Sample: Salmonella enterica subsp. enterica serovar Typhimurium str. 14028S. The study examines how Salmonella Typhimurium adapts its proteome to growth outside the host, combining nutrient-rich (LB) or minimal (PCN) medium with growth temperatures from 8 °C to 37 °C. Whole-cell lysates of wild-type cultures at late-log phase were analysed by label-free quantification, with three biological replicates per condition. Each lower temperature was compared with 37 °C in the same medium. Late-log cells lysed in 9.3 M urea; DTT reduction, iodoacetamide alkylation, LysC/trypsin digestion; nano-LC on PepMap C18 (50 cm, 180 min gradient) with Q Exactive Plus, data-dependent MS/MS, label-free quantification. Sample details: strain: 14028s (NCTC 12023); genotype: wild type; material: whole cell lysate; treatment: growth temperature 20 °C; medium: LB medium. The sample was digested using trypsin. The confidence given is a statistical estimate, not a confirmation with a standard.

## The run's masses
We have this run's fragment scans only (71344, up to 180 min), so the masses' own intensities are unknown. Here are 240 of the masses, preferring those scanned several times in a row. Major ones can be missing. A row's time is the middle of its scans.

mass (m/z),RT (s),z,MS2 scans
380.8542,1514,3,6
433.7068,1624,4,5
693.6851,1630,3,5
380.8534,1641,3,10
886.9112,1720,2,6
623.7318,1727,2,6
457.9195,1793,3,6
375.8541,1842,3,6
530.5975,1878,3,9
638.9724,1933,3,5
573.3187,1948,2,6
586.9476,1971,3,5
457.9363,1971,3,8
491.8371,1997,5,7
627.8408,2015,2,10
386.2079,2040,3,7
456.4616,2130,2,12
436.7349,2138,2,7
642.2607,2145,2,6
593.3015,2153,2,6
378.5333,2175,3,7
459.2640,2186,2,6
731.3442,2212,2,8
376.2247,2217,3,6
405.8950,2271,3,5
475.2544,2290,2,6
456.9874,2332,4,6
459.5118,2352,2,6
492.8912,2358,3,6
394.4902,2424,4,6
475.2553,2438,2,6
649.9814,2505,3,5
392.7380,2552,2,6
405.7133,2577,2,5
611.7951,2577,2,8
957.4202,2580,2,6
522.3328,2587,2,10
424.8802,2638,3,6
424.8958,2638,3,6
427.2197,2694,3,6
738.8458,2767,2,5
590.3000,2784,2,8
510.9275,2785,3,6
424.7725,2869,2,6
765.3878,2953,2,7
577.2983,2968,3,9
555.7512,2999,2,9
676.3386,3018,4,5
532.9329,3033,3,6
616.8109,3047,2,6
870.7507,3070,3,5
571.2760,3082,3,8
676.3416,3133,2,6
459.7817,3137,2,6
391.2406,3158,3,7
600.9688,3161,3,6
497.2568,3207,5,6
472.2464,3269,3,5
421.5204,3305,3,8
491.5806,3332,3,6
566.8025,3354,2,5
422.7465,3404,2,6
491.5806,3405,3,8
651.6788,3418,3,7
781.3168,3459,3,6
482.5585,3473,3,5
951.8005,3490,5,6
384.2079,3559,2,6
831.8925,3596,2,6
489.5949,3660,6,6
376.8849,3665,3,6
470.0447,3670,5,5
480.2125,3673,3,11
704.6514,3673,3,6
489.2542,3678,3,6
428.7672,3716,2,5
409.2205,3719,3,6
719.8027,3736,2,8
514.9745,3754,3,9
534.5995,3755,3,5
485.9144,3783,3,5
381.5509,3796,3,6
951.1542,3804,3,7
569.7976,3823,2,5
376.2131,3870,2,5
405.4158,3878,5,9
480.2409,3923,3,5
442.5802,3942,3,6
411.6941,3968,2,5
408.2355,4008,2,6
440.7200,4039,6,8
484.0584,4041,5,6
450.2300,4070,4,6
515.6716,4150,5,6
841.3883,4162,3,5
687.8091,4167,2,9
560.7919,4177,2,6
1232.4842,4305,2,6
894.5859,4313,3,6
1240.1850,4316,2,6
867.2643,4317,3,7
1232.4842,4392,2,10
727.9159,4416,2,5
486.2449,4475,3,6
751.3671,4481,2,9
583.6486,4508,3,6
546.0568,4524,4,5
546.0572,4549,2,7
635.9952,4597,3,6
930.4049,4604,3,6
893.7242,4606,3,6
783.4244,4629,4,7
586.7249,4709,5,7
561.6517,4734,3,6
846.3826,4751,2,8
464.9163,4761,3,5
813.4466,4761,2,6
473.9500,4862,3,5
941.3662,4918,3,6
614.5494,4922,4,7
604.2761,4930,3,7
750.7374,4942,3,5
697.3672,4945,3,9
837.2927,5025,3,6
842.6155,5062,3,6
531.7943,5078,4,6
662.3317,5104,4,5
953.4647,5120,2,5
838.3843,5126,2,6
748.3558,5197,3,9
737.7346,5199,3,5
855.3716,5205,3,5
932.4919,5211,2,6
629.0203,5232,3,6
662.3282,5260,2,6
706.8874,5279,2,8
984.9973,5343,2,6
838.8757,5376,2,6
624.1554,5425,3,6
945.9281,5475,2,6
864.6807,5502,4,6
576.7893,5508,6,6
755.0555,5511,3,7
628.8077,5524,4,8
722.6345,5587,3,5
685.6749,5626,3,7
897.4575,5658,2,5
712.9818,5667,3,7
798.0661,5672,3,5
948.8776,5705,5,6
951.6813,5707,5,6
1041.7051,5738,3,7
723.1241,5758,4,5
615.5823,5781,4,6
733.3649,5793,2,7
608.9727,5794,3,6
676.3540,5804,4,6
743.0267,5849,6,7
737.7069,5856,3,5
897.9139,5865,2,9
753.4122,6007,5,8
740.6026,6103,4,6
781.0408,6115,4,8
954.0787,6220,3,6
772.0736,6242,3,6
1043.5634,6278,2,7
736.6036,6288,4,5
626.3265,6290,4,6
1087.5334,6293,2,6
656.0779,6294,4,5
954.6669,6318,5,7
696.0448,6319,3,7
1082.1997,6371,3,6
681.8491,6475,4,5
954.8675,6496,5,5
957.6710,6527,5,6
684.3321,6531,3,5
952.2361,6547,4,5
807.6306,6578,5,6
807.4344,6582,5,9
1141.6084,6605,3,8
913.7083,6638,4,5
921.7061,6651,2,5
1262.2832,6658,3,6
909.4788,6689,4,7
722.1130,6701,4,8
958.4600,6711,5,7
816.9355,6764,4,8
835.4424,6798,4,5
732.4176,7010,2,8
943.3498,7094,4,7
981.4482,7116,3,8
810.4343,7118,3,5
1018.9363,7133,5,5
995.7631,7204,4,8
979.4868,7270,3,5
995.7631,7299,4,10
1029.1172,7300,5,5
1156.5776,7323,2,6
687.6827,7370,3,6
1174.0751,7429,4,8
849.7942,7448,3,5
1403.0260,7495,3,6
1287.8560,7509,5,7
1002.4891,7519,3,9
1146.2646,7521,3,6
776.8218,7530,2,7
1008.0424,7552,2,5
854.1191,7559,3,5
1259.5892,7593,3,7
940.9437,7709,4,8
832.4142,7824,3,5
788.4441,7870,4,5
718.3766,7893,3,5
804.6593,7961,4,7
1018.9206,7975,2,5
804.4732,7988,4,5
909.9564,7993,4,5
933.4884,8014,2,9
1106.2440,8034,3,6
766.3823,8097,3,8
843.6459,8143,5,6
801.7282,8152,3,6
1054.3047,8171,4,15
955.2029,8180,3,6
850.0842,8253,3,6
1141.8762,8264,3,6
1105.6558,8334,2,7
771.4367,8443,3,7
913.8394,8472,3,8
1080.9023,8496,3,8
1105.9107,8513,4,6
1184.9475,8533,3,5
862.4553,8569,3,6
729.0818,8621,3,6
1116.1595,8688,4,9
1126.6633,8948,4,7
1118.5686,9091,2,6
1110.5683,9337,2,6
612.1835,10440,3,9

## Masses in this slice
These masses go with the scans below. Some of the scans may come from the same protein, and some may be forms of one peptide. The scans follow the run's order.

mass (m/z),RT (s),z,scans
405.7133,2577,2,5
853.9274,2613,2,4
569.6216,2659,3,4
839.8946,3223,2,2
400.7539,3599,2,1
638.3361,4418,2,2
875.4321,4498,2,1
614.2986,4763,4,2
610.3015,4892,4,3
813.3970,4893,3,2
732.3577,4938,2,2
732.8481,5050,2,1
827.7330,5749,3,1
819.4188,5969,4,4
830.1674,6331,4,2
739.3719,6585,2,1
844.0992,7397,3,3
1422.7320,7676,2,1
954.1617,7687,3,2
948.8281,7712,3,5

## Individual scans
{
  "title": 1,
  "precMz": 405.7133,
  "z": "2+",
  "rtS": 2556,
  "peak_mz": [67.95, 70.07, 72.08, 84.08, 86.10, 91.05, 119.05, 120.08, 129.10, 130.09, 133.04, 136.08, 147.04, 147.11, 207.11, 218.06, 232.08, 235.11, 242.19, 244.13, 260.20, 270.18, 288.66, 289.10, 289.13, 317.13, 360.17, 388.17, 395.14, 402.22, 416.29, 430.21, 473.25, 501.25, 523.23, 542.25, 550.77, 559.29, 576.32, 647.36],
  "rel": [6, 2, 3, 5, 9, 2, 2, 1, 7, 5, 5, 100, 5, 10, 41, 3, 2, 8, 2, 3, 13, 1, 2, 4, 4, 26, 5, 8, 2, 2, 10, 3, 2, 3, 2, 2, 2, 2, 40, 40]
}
Assignment: YAC(+57.02)GVIK
Estimated confidence: 0.99
Source protein: Superoxide dismutase [Cu-Zn] 2 (sodC, O68901)
Assignments:
Imm-V: 72.08
Imm-K-NH3: 84.08
Imm-L/I: 86.10
y1-H2O: 129.10
y1-NH3: 130.09
Imm-C(cam): 133.04
Imm-Y: 136.08
y1: 147.11
a2: 207.11
internal-C(+57.02)G: 218.06
internal-AC(+57.02): 232.08
b2: 235.11
y2-H2O: 242.19
y2: 260.20
internal-GVI: 270.18
y5++: 288.66
internal-AC(+57.02)G: 289.10
internal-C(+57.02)GV: 317.13
internal-AC(+57.02)GV: 388.17
b3: 395.14
y4: 416.29
internal-C(+57.02)GVI: 430.21
y5-NH3: 559.29
y5: 576.32
y6: 647.36

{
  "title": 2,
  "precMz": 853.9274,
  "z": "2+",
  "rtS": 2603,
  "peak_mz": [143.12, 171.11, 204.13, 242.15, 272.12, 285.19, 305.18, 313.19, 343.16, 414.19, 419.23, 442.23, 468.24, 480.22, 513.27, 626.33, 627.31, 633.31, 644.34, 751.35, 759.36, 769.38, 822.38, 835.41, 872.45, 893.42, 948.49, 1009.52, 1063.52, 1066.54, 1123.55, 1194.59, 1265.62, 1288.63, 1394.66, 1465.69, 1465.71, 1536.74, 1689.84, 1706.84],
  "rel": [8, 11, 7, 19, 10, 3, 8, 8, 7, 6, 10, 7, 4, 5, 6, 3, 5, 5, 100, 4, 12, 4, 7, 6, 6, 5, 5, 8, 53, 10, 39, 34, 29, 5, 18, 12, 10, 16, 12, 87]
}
Assignment: AVAAEAAGGHLDPQNTGK
Estimated confidence: 0.99
Source protein: Superoxide dismutase [Cu-Zn] 2 (sodC, O68901)
Assignments:
a2: 143.12
b2: 171.11
y2: 204.13
b3: 242.15
internal-AAE: 272.12
a4: 285.19
y3: 305.18
b4: 313.19
internal-AAEA: 343.16
y4: 419.23
b5: 442.23
b6: 513.27
y6-H2O: 626.33
y6-NH3: 627.31
y13++: 633.31
y6: 644.34
y7: 759.36
b10: 835.41
y8: 872.45
b11: 948.49
y9: 1009.52
b12: 1063.52
y10: 1066.54
y11: 1123.55
y12: 1194.59
y13: 1265.62
b14: 1288.63
y14: 1394.66
y15: 1465.71
y16: 1536.74
precursor: 1706.84

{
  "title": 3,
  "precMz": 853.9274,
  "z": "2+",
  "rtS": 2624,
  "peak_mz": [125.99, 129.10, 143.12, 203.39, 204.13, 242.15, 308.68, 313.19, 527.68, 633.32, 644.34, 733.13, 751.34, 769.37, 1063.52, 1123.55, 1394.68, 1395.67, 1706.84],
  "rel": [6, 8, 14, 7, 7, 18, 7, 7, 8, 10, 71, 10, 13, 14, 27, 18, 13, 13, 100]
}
Same precursor as scan 2 and at about the same time. Recurring here: scan 2's b3, b4, b12, y2, y6, y11, y13++ and y14.
Assignment: AVAAEAAGGHLDPQNTGK
Estimated confidence: 0.90
Source protein: Superoxide dismutase [Cu-Zn] 2 (sodC, O68901)
Assignments:
y1-H2O: 129.10
a2: 143.12
y2: 204.13
b3: 242.15
b4: 313.19
y13++: 633.32
y6: 644.34
b12: 1063.52
y11: 1123.55
y14: 1394.68

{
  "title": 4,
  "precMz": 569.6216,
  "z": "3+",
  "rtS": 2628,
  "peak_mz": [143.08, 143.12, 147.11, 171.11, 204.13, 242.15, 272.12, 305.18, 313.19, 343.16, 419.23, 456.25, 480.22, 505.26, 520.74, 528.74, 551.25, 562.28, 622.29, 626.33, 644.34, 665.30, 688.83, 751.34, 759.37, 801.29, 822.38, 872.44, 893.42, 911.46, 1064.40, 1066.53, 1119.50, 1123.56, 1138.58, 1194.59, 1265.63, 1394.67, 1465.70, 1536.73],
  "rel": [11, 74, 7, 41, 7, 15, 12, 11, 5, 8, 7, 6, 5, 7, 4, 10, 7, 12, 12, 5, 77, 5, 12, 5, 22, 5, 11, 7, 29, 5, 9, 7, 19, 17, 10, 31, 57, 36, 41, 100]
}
The same neutral mass as scan 2, at another charge and at about the same time. Shared peaks include scan 2's y8, y10, y11, y12, y13, y14, y15 and y16.
Assignment: AVAAEAAGGHLDPQNTGK
Estimated confidence: 0.99
Source protein: Superoxide dismutase [Cu-Zn] 2 (sodC, O68901)
Assignments:
internal-AA: 143.08
a2: 143.12
y1: 147.11
b2: 171.11
y2: 204.13
b3: 242.15
internal-AAE: 272.12
y3: 305.18
b4: 313.19
internal-AAEA: 343.16
y4: 419.23
y9++: 505.26
y11++: 562.28
y6-H2O: 626.33
y6: 644.34
y14-H2O++: 688.83
y7: 759.37
y8: 872.44
y10: 1066.53
y11: 1123.56
y12: 1194.59
y13: 1265.63
y14: 1394.67
y15: 1465.70
y16: 1536.73

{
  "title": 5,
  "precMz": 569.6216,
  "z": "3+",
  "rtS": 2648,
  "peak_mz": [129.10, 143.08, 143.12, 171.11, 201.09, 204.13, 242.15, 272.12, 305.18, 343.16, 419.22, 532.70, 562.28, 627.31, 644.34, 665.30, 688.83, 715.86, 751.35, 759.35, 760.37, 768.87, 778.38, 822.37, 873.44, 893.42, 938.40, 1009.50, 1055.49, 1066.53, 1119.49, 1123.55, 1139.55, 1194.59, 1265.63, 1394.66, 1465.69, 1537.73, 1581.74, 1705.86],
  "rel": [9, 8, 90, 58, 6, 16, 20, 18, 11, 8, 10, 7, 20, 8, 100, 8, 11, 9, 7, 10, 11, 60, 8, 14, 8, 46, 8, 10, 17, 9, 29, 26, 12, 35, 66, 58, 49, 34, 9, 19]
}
Same precursor as scan 4 and at about the same time. Shared peaks include scan 4's y7, y10, y11, y11++, y12, y13, y14 and y15.
Assignment: AVAAEAAGGHLDPQNTGK
Estimated confidence: 0.99
Source protein: Superoxide dismutase [Cu-Zn] 2 (sodC, O68901)
Assignments:
y1-H2O: 129.10
internal-AA: 143.08
a2: 143.12
b2: 171.11
internal-AE: 201.09
y2: 204.13
b3: 242.15
internal-AAE: 272.12
y3: 305.18
internal-AAEA: 343.16
y4: 419.22
y11++: 562.28
y6-NH3: 627.31
y6: 644.34
y14-H2O++: 688.83
y7: 759.35
y16-NH3++: 760.37
y16++: 768.87
y9: 1009.50
y10: 1066.53
y11: 1123.55
y12: 1194.59
y13: 1265.63
y14: 1394.66
y15: 1465.69

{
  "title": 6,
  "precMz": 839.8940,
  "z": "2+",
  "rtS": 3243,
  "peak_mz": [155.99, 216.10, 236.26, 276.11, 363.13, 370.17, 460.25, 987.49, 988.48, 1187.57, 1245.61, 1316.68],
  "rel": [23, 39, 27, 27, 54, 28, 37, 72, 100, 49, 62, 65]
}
Assignment: M(+15.99)QSSEIRNQTEPSR
Estimated confidence: 0.45
Not ruled out: SGAM(+15.99)AGTVLNDANNQAK via the M+1 peak (prob. 0.05)
Different peptides fit this precursor.
Source protein: Uncharacterized protein (A5895_25745, A0A345JNN3), if the peptide is right
Assignments under the best match:
b2: 276.11
b3: 363.13
y8: 987.49
y11: 1316.68

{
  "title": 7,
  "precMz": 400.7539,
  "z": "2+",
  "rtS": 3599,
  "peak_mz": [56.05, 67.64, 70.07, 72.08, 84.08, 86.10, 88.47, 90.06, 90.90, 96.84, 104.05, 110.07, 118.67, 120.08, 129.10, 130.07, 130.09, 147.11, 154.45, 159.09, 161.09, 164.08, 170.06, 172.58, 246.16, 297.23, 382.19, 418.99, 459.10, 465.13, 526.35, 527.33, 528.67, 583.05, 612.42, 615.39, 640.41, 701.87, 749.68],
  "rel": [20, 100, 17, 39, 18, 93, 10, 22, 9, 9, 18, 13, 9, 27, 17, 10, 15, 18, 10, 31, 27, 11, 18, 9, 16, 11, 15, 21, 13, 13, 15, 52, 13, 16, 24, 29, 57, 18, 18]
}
Assignment: VRASLLAA
Estimated confidence: 0.50
Source protein: Cytoplasmic protein (yhcH, A0A0F6B7C5), if the peptide is right
Assignments:
Imm-V: 72.08
Imm-L/I: 86.10
y1: 90.06
y2: 161.09
b5: 527.33
a6: 612.42
b6: 640.41

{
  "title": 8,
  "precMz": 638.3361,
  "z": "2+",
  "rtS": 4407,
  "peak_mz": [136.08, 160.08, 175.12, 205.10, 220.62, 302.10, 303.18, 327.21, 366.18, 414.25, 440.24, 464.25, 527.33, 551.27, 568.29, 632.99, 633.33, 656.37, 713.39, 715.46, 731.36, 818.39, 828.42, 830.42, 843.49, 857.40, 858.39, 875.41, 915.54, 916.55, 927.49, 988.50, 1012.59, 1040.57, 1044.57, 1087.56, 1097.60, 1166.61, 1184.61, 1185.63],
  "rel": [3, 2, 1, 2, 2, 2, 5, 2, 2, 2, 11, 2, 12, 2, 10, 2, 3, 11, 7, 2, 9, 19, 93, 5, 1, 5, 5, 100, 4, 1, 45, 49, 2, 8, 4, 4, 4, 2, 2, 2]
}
Assignment: MTEAENAVAIVK
Estimated confidence: 0.60
Source protein: Inner membrane protein (STM14_4880, A0A0F6B9N5), if the peptide is right
Assignments:
a2: 205.10
y8: 843.49
Another precursor seems to contribute: RVASLEGDVLGSYQHGAR (3+), giving y1 175.12, y3 303.18, b3 327.21, b4 414.25, y4 440.24, b5 527.33, y5 568.29, b6 656.37, b7 713.39, y6 731.36, y7 818.39, b8 828.42, y8 875.41, b9 927.49, y9 988.50, b10 1040.57, y10 1087.56, b11 1097.60

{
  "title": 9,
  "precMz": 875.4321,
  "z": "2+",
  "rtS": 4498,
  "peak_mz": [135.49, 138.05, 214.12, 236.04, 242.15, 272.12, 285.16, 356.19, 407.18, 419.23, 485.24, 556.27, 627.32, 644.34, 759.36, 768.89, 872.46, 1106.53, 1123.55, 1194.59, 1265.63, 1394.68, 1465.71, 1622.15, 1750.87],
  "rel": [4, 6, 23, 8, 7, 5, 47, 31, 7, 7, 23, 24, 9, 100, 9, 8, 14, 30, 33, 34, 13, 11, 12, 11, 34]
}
Against scan 4, the neutral mass is about 43.01 Da heavier. Shared peaks include scan 4's y6, y7, y8, y11, y12, y13, y14 and y15. Moved by the same mass: that scan's b2 to 214.12, b3 to 285.16, b4 to 356.19.
Assignment: (+43.01)-AVAAEAAGGHLDPQNTGK
Estimated confidence: 0.90
Source protein: Superoxide dismutase [Cu-Zn] 2 (sodC, O68901)
Assignments:
b2: 214.12
internal-VAA: 242.15
internal-AAE: 272.12
b3: 285.16
b4: 356.19
y4: 419.23
b5: 485.24
b6: 556.27
b7: 627.32
y6: 644.34
y7: 759.36
y16++: 768.89
y8: 872.46
b12: 1106.53
y11: 1123.55
y12: 1194.59
y13: 1265.63
y14: 1394.68
y15: 1465.71

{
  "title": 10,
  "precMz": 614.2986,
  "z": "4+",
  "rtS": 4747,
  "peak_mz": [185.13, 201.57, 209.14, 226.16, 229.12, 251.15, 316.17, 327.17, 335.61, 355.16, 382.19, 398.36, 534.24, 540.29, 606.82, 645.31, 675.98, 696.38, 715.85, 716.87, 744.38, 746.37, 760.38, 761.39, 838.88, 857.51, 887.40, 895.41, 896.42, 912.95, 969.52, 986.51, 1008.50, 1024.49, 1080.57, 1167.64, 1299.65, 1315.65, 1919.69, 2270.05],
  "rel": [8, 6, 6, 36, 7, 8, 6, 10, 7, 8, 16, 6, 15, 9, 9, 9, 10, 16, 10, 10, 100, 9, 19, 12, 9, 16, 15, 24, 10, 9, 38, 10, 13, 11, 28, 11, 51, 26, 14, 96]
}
Assignment: ALM(+15.99)IHVGGDNMSDQPKPLGGGGMR
Estimated confidence: 0.60
Not ruled out: ALMIHVGGDNM(+15.99)SDQPKPLGGGGMR (prob. 0.25); ALMIH(+15.99)VGGDNMSDQPKPLGGGGMR (prob. 0.05)
The site of the modification is ambiguous.
Source protein: Superoxide dismutase [Cu-Zn] 2 (sodC, O68901)
Assignments under the best match:
b2: 185.13
internal-PK: 226.16
internal-IH: 251.15
y6: 534.24
y12++: 606.82
y14++: 715.85
y8: 744.38
y18++: 887.40
b17-H2O++: 895.41
y10: 969.52
b10: 1024.49
y11-NH3: 1080.57
y13: 1299.65
y22: 2270.05

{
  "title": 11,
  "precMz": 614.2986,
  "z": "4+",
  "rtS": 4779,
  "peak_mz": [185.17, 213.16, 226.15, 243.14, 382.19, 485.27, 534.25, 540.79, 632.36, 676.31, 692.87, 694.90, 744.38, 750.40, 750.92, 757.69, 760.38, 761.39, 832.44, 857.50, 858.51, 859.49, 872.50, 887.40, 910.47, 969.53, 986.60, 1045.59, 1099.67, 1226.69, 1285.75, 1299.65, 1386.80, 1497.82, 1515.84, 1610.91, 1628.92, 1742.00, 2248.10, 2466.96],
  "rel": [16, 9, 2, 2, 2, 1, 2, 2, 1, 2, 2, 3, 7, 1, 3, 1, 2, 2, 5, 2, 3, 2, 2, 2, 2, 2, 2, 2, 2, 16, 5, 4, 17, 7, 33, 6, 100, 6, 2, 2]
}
Assignment: ALM(+15.99)IHVGGDNMSDQPKPLGGGGMR
Estimated confidence: 0.50
Not ruled out: ALMIHVGGDNM(+15.99)SDQPKPLGGGGMR (prob. 0.10)
The site of the modification is ambiguous.
Source protein: Superoxide dismutase [Cu-Zn] 2 (sodC, O68901), if the peptide is right
Assignments under the best match:
y10++: 485.27
y6: 534.25
y11-NH3++: 540.79
y8: 744.38
y18++: 887.40
y10: 969.53
y13: 1299.65

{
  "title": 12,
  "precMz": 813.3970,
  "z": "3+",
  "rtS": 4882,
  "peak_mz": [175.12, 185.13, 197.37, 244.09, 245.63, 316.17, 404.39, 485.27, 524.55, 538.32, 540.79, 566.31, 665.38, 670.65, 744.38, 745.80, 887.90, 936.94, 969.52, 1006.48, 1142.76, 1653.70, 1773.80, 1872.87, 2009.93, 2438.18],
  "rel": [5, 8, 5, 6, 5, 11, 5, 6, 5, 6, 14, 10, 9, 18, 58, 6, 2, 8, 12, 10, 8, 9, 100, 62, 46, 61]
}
Assignment: ALMIHVGGDNMSDQPKPLGGGGMR
Estimated confidence: 0.90
Source protein: Superoxide dismutase [Cu-Zn] 2 (sodC, O68901)
Assignments:
y1: 175.12
b2: 185.13
internal-DQ: 244.09
b3: 316.17
y10++: 485.27
a5: 538.32
y11-NH3++: 540.79
b5: 566.31
b6: 665.38
y8: 744.38
b17-NH3++: 887.90
y19++: 936.94
y10: 969.52
y18: 1773.80
y19: 1872.87
y20: 2009.93
precursor: 2438.18

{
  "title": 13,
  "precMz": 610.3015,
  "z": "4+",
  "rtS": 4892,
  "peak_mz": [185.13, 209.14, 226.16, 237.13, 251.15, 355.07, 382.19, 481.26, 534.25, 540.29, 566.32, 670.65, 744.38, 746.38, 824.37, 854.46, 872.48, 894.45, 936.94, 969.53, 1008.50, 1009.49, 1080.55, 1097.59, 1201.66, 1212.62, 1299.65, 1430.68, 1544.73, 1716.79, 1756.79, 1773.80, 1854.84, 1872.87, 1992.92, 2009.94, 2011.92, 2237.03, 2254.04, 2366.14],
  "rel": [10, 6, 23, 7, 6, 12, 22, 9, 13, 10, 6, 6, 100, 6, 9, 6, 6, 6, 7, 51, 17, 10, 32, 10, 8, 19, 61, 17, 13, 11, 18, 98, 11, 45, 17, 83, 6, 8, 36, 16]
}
Same neutral mass as scan 12, at another charge and at about the same time. The peaks in common include that scan's b2, b5, y8, y10, y18, y19, y19++ and y20.
Assignment: ALMIHVGGDNMSDQPKPLGGGGMR
Estimated confidence: 0.99
Source protein: Superoxide dismutase [Cu-Zn] 2 (sodC, O68901)
Assignments:
b2: 185.13
internal-HV-CO: 209.14
internal-PK: 226.16
internal-HV: 237.13
internal-IH: 251.15
internal-MIH: 382.19
internal-MIHV: 481.26
y6: 534.25
b5: 566.32
y20+++: 670.65
y8: 744.38
y9: 872.48
b9: 894.45
y19++: 936.94
y10: 969.53
b10: 1008.50
y11-NH3: 1080.55
y11: 1097.59
y12: 1212.62
y13: 1299.65
y14: 1430.68
y15: 1544.73
y17: 1716.79
y18-NH3: 1756.79
y18: 1773.80
y19: 1872.87
y20-NH3: 1992.92
y20: 2009.94
y22-NH3: 2237.03
y22: 2254.04

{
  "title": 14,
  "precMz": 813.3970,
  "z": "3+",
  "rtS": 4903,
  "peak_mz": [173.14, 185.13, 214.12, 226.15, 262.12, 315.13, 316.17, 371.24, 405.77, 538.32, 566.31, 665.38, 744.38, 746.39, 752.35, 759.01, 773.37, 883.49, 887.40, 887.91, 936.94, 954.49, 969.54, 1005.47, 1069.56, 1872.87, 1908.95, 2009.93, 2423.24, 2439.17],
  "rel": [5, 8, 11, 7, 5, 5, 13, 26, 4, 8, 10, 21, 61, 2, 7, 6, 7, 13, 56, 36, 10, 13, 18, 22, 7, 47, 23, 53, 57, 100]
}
Same precursor as scan 12 and at about the same time. Shared peaks include scan 12's b3, b5, b6, y8, y10, y19, y19++ and y20.
Assignment: ALMIHVGGDNMSDQPKPLGGGGMR
Estimated confidence: 0.90
Source protein: Superoxide dismutase [Cu-Zn] 2 (sodC, O68901)
Assignments:
b2: 185.13
internal-VGG: 214.12
internal-PK: 226.15
b3: 316.17
a5: 538.32
b5: 566.31
b6: 665.38
y8: 744.38
y18++: 887.40
b17-NH3++: 887.91
y19++: 936.94
y10: 969.54
y20++: 1005.47
y19: 1872.87
y20: 2009.93

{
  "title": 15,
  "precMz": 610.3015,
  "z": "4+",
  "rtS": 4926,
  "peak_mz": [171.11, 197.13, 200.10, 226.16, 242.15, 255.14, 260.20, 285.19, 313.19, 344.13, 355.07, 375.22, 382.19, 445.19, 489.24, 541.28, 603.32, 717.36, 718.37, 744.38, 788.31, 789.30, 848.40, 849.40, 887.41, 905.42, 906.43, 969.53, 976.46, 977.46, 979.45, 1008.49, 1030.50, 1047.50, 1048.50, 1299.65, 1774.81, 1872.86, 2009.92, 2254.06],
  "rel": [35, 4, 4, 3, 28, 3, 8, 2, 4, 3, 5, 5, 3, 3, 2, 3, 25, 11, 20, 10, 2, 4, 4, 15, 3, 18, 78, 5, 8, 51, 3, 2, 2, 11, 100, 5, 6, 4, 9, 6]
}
Same precursor as scan 13. Recurring here: scan 13's b10, y8, y10, y13, y19, y20 and y22.
Assignment: ALMIHVGGDNMSDQPKPLGGGGMR
Estimated confidence: 0.90
Source protein: Superoxide dismutase [Cu-Zn] 2 (sodC, O68901)
Assignments:
y8: 744.38
y18++: 887.41
y10: 969.53
b10: 1008.49
y13: 1299.65
b17-NH3: 1774.81
y19: 1872.86
y20: 2009.92
y22: 2254.06
Another precursor seems to contribute: AVAAGMNPMDLK (2+), giving b2 171.11, b3 242.15, y2 260.20, b4 313.19, y3 375.22, y5 603.32, y6 717.36, y7 848.40, y8 905.42, y9 976.46, y10 1047.50

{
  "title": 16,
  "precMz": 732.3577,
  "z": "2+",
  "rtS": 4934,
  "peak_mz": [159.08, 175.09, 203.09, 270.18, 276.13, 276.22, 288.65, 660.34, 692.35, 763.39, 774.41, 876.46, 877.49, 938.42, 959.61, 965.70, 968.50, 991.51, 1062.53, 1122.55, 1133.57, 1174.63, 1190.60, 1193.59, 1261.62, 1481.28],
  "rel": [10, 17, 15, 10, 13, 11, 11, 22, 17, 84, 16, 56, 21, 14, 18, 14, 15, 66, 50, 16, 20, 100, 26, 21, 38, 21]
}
Assignment: AMAGAADIAQFNGAR
Estimated confidence: 0.99
Source protein: Inner membrane protein (STM14_4880, A0A0F6B9N5)
Assignments:
a2: 175.09
b2: 203.09
internal-QF: 276.13
y6: 692.35
y7: 763.39
y8: 876.46
y9: 991.51
y10: 1062.53
y11: 1133.57
y12: 1190.60
y13: 1261.62

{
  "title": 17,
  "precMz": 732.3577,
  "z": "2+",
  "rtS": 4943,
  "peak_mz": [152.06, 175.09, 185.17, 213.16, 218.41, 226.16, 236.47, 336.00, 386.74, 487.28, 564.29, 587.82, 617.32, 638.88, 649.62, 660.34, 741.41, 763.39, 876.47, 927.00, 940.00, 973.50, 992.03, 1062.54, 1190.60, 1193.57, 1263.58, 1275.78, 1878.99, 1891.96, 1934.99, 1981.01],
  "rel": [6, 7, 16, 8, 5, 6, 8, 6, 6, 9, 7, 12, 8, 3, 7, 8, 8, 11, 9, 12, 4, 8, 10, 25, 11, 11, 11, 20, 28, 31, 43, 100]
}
Same precursor as scan 16 and at about the same time. Recurring here: that scan's y7, y8, y10 and y12.
Assignment: AMAGAADIAQFNGAR
Estimated confidence: 0.90
Source protein: Inner membrane protein (STM14_4880, A0A0F6B9N5)
Assignments:
a2: 175.09
y7: 763.39
y8: 876.47
y9-H2O: 973.50
y10: 1062.54
y12: 1190.60

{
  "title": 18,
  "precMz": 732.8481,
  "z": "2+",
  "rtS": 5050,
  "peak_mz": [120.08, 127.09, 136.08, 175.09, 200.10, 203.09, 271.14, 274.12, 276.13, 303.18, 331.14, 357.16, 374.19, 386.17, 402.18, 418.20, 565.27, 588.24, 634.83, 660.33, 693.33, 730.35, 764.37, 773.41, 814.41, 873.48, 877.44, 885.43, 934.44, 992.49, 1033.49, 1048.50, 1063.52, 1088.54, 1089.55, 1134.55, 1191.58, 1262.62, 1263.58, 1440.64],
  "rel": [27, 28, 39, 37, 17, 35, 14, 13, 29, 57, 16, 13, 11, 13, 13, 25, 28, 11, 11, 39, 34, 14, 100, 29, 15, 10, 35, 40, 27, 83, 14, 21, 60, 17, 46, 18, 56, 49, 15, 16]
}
Compared with scan 16, this peptide measures about 0.98 Da heavier. The peaks in common include scan 16's b2. Moved by the same mass: that scan's y6 to 693.33, y7 to 764.37, y8 to 877.44, y9 to 992.49, y10 to 1063.52.
Assignment: AMAGAADIAQFN(+0.98)GAR
Estimated confidence: 0.99
Source protein: Inner membrane protein (STM14_4880, A0A0F6B9N5)
Assignments:
Imm-F: 120.08
a2: 175.09
internal-AQ: 200.10
b2: 203.09
internal-AGAA: 271.14
b3: 274.12
internal-QF: 276.13
y3: 303.18
b4: 331.14
a5: 374.19
b5: 402.18
y4: 418.20
y5: 565.27
b7: 588.24
y6: 693.33
y7: 764.37
y8: 877.44
y9: 992.49
y10: 1063.52
y11: 1134.55
y12: 1191.58
y13: 1262.62

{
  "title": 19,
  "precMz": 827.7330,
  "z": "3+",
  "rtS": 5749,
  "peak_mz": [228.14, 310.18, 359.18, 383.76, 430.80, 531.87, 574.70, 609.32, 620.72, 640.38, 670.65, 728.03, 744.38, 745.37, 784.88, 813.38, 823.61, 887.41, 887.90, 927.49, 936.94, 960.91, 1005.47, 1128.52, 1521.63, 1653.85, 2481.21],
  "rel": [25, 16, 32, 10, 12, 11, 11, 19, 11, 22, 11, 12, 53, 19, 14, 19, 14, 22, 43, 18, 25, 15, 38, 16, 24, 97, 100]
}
Assignment: (+43.01)-ALMIHVGGDNMSDQPKPLGGGGMR
Estimated confidence: 0.35
Source protein: Superoxide dismutase [Cu-Zn] 2 (sodC, O68901), if the peptide is right
Assignments:
b2: 228.14
b3: 359.18
b5: 609.32
y8: 744.38
y18++: 887.41
y19++: 936.94
y20++: 1005.47

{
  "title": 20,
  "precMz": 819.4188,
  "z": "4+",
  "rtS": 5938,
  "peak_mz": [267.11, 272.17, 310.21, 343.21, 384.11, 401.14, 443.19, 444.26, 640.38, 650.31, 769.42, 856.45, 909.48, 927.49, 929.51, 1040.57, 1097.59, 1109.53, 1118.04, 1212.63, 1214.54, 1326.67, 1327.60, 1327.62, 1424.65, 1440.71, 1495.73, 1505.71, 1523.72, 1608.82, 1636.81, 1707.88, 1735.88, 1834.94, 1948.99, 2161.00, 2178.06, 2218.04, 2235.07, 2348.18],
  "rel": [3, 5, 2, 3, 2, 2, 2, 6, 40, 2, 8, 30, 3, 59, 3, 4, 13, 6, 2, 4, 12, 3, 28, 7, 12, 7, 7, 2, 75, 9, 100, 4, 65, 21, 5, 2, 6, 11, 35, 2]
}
Assignment: HEGPEGQGHLGDLPVLVVNNDGIASEPVTAPR
Estimated confidence: 0.99
Source protein: Superoxide dismutase [Cu-Zn] 2 (sodC, O68901)
Assignments:
b2: 267.11
y2: 272.17
internal-LPV: 310.21
y3: 343.21
internal-NNDG: 401.14
internal-VNND: 443.19
y4: 444.26
y6: 640.38
y7: 769.42
y8: 856.45
y9-H2O: 909.48
y9: 927.49
y10: 1040.57
y11: 1097.59
b22-NH3++: 1109.53
b22++: 1118.04
y12: 1212.63
y13: 1326.67
b13: 1327.60
b14: 1424.65
y14: 1440.71
a15: 1495.73
b15-H2O: 1505.71
b15: 1523.72
a16: 1608.82
b16: 1636.81
a17: 1707.88
b17: 1735.88
b18: 1834.94
b19: 1948.99
b21: 2178.06
b22-NH3: 2218.04
b22: 2235.07
b23: 2348.18

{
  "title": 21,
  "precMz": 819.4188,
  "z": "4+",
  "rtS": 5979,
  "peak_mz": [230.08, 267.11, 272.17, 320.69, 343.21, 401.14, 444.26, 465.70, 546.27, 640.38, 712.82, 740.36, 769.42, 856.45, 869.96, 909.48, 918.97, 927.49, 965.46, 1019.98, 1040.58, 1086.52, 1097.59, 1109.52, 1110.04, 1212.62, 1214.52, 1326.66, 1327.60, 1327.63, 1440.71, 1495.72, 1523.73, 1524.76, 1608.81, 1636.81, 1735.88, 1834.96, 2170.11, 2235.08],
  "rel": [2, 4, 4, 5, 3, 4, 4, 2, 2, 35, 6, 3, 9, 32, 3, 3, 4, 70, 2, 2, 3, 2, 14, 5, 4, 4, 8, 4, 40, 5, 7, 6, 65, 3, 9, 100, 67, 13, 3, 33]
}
Same precursor as scan 20. Recurring here: that scan's y7, y8, y9, y10, y11, y12, y13 and y14.
Assignment: HEGPEGQGHLGDLPVLVVNNDGIASEPVTAPR
Estimated confidence: 0.99
Source protein: Superoxide dismutase [Cu-Zn] 2 (sodC, O68901)
Assignments:
internal-ND: 230.08
b2: 267.11
y2: 272.17
y6++: 320.69
y3: 343.21
internal-NNDG: 401.14
y4: 444.26
b16+++: 546.27
y6: 640.38
y7: 769.42
y8: 856.45
y9-H2O: 909.48
y9: 927.49
y10: 1040.58
y11: 1097.59
b22-NH3++: 1109.52
y12: 1212.62
b12: 1214.52
y13: 1326.66
b13: 1327.60
y14: 1440.71
a15: 1495.72
b15: 1523.73
a16: 1608.81
b16: 1636.81
b17: 1735.88
b18: 1834.96
b22: 2235.08

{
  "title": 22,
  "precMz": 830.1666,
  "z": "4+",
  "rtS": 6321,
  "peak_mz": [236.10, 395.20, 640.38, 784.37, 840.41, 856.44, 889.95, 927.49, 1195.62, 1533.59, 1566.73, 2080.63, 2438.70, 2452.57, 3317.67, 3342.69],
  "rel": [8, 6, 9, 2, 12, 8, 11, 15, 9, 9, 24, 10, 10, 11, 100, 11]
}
Assignment: (+43.01)-HEGPEGQGHLGDLPVLVVNNDGIASEPVTAPR
Estimated confidence: 0.30
Source protein: Superoxide dismutase [Cu-Zn] 2 (sodC, O68901), if the peptide is right
Assignments:
y6: 640.38
b16++: 840.41
y8: 856.44
b17++: 889.95
y9: 927.49
b15: 1566.73
precursor: 3317.67

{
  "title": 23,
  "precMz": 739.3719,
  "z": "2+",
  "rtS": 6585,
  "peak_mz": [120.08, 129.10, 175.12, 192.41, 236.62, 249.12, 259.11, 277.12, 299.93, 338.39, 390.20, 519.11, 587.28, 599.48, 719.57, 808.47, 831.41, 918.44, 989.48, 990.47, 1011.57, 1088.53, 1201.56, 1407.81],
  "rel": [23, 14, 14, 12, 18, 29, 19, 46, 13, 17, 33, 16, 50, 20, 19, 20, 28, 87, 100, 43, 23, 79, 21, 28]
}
Assignment: EFLVASMIPDAER
Estimated confidence: 0.99
Source protein: Inner membrane protein (STM14_4880, A0A0F6B9N5)
Assignments:
Imm-F: 120.08
y1: 175.12
a2: 249.12
b2-H2O: 259.11
b2: 277.12
b3: 390.20
y5: 587.28
y7: 831.41
y8: 918.44
y9: 989.48
y10: 1088.53

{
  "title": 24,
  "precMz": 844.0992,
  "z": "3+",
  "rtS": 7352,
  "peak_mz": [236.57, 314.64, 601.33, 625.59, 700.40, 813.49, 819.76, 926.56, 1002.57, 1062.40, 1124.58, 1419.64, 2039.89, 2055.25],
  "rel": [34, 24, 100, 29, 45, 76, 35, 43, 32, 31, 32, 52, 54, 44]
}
Assignment: ITRMDVWNDSAEWILVPEISR
Estimated confidence: 0.60
Source protein: Inner membrane protein (STM14_4880, A0A0F6B9N5), if the peptide is right
Assignments:
y5: 601.33
y6: 700.40
y7: 813.49
y8: 926.56

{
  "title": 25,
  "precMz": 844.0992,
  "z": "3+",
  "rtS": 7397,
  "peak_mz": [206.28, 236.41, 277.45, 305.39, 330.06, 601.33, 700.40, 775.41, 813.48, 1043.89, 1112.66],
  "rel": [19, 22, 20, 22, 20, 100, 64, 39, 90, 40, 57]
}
Assignment: ITRMDVWNDSAEWILVPEISR
Estimated confidence: 0.60
Source protein: Inner membrane protein (STM14_4880, A0A0F6B9N5), if the peptide is right
Assignments:
y5: 601.33
y6: 700.40
y7: 813.48
y9: 1112.66

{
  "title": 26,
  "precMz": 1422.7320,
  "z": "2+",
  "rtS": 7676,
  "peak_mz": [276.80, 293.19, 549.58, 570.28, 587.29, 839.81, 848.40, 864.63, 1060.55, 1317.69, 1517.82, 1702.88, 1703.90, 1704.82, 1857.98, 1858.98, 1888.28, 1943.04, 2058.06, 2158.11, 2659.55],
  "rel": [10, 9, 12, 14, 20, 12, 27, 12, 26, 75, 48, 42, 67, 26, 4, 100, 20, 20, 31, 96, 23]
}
Assignment: VEMNLVTAQGVGQSIGTVVIDETEGGLK
Estimated confidence: 0.90
Source protein: Superoxide dismutase [Cu-Zn] 2 (sodC, O68901)
Assignments:
b5: 587.29
y8: 848.40
y10: 1060.55
y13: 1317.69
y15: 1517.82
y17: 1702.88
y17 isotope: 1703.90
y19: 1858.98
y21: 2058.06

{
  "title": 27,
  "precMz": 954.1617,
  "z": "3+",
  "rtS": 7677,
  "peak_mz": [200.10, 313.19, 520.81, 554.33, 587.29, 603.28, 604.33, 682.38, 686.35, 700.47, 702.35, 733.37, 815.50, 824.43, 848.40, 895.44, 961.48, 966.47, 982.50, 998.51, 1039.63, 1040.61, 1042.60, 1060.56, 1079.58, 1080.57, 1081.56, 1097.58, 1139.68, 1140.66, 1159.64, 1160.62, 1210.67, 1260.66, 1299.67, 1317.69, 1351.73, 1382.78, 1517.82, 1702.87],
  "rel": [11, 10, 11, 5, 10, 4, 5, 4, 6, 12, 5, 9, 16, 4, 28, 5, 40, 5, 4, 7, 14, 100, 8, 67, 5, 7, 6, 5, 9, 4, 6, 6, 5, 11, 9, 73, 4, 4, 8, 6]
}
Relative to scan 26, the neutral mass is about 16.01 Da heavier. Shared peaks include scan 26's y8, y10, y13, y15 and y17.
Assignment: VEM(+15.99)NLVTAQGVGQSIGTVVIDETEGGLK
Estimated confidence: 0.90
Source protein: Superoxide dismutase [Cu-Zn] 2 (sodC, O68901)
Assignments:
internal-AQ: 200.10
b5: 603.28
y6: 604.33
b6: 702.35
y7: 733.37
y8: 848.40
y9: 961.48
y10: 1060.56
y12: 1260.66
y13-H2O: 1299.67
y13: 1317.69
y15: 1517.82
y17: 1702.87

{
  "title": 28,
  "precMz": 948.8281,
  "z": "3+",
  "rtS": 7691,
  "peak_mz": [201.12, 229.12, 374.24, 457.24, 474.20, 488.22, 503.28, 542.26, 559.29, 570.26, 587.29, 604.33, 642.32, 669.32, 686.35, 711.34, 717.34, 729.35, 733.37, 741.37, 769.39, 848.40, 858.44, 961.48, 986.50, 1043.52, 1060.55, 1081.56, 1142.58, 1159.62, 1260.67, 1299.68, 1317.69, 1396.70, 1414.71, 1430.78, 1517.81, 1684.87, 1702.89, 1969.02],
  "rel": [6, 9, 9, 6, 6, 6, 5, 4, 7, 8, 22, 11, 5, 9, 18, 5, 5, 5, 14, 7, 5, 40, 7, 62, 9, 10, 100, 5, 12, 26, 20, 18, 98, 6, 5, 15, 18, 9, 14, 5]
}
The same neutral mass as scan 26, in a different charge state and at about the same time. The peaks in common include that scan's b5, y8, y10, y13, y15 and y17.
Assignment: VEMNLVTAQGVGQSIGTVVIDETEGGLK
Estimated confidence: 0.99
Source protein: Superoxide dismutase [Cu-Zn] 2 (sodC, O68901)
Assignments:
a2: 201.12
b2: 229.12
y4: 374.24
b4: 474.20
internal-EMNL: 488.22
y5: 503.28
a5: 559.29
b5-NH3: 570.26
b5: 587.29
y6: 604.33
b6-NH3: 669.32
b6: 686.35
y7: 733.37
b7-H2O: 769.39
y8: 848.40
b8: 858.44
y9: 961.48
b9: 986.50
b10: 1043.52
y10: 1060.55
b11: 1142.58
y11: 1159.62
y12: 1260.67
y13-H2O: 1299.68
y13: 1317.69
b14-H2O: 1396.70
b14: 1414.71
y14: 1430.78
y15: 1517.81
y17-H2O: 1684.87
y17: 1702.89
y20-H2O: 1969.02

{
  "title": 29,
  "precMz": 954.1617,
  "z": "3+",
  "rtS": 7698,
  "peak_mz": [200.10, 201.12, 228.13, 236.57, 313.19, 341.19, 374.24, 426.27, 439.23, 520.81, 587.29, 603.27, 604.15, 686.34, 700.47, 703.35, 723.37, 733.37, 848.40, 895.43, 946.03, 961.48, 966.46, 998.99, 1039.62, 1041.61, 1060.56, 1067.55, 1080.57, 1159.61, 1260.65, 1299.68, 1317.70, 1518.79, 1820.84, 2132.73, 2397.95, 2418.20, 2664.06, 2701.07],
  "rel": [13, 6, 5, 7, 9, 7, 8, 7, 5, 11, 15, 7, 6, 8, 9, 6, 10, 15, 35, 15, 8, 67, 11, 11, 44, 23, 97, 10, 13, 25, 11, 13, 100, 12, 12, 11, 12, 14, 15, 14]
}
The same precursor as scan 27 and at about the same time. The peaks in common include that scan's b5, y7, y8, y9, y10, y12 and y13.
Assignment: VEM(+15.99)NLVTAQGVGQSIGTVVIDETEGGLK
Estimated confidence: 0.90
Source protein: Superoxide dismutase [Cu-Zn] 2 (sodC, O68901)
Assignments:
internal-AQ: 200.10
a2: 201.12
internal-NL: 228.13
y4: 374.24
b5: 603.27
y7: 733.37
y8: 848.40
y9: 961.48
y10: 1060.56
y11: 1159.61
y12: 1260.65
y13-H2O: 1299.68
y13: 1317.70

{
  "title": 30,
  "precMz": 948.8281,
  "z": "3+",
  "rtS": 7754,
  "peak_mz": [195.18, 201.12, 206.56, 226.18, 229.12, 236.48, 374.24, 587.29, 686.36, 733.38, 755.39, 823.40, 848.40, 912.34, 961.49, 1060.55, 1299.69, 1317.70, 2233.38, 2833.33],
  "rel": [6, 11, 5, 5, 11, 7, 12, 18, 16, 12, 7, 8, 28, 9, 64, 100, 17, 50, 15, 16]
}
The same precursor as scan 28. The peaks in common include that scan's b5, b6, y4, y7, y8, y9, y10 and y13.
Assignment: VEMNLVTAQGVGQSIGTVVIDETEGGLK
Estimated confidence: 0.90
Source protein: Superoxide dismutase [Cu-Zn] 2 (sodC, O68901)
Assignments:
a2: 201.12
b2: 229.12
y4: 374.24
b5: 587.29
b6: 686.36
y7: 733.38
y8: 848.40
y9: 961.49
y10: 1060.55
y13-H2O: 1299.69
y13: 1317.70

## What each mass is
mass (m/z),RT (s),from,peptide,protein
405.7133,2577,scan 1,YAC(+57.02)GVIK,sodC
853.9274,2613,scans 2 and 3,AVAAEAAGGHLDPQNTGK,sodC
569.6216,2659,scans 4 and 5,AVAAEAAGGHLDPQNTGK,sodC
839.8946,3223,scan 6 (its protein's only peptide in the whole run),M(+15.99)QSSEIRNQTEPSR (only a guess),"Uncharacterized protein (A0A345JNN3), if the peptide is right (rests on one peptide)"
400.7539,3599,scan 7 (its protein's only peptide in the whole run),VRASLLAA (only a guess),"yhcH, if the peptide is right (rests on one peptide)"
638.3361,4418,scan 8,MTEAENAVAIVK (uncertain),"Inner membrane protein (A0A0F6B9N5), if the peptide is right"
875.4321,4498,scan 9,(+43.01)-AVAAEAAGGHLDPQNTGK,sodC
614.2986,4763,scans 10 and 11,ALM(+15.99)IHVGGDNMSDQPKPLGGGGMR (site uncertain),sodC
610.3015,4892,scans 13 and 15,ALMIHVGGDNMSDQPKPLGGGGMR,sodC
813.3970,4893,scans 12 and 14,ALMIHVGGDNMSDQPKPLGGGGMR,sodC
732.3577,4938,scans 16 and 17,AMAGAADIAQFNGAR,Inner membrane protein (A0A0F6B9N5)
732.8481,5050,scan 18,AMAGAADIAQFN(+0.98)GAR,Inner membrane protein (A0A0F6B9N5)
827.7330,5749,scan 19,(+43.01)-ALMIHVGGDNMSDQPKPLGGGGMR (only a guess),"sodC, if the peptide is right"
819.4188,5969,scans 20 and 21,HEGPEGQGHLGDLPVLVVNNDGIASEPVTAPR,sodC
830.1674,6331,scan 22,(+43.01)-HEGPEGQGHLGDLPVLVVNNDGIASEPVTAPR (only a guess),"sodC, if the peptide is right"
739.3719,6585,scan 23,EFLVASMIPDAER,Inner membrane protein (A0A0F6B9N5)
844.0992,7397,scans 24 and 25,ITRMDVWNDSAEWILVPEISR (uncertain),"Inner membrane protein (A0A0F6B9N5), if the peptide is right"
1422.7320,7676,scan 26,VEMNLVTAQGVGQSIGTVVIDETEGGLK,sodC
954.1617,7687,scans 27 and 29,VEM(+15.99)NLVTAQGVGQSIGTVVIDETEGGLK,sodC
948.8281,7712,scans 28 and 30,VEMNLVTAQGVGQSIGTVVIDETEGGLK,sodC

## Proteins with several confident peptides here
- Scans 1, 2, 3, 4, 5, 9, 10, 12, 13, 14, 15, 20, 21, 26, 27, 28, 29 and 30: 5 peptides of Superoxide dismutase [Cu-Zn] 2 (sodC, O68901). These scans cover residues 24-51, 83-132 and 143-173 of its 173 residues. Scans 11, 19 and 22 may belong here too.
- Scans 16, 17, 18 and 23: 2 peptides of Inner membrane protein (STM14_4880, A0A0F6B9N5). These scans cover residues 13-25 and 43-57 of its 131 residues. Scans 8, 24 and 25 may belong here too.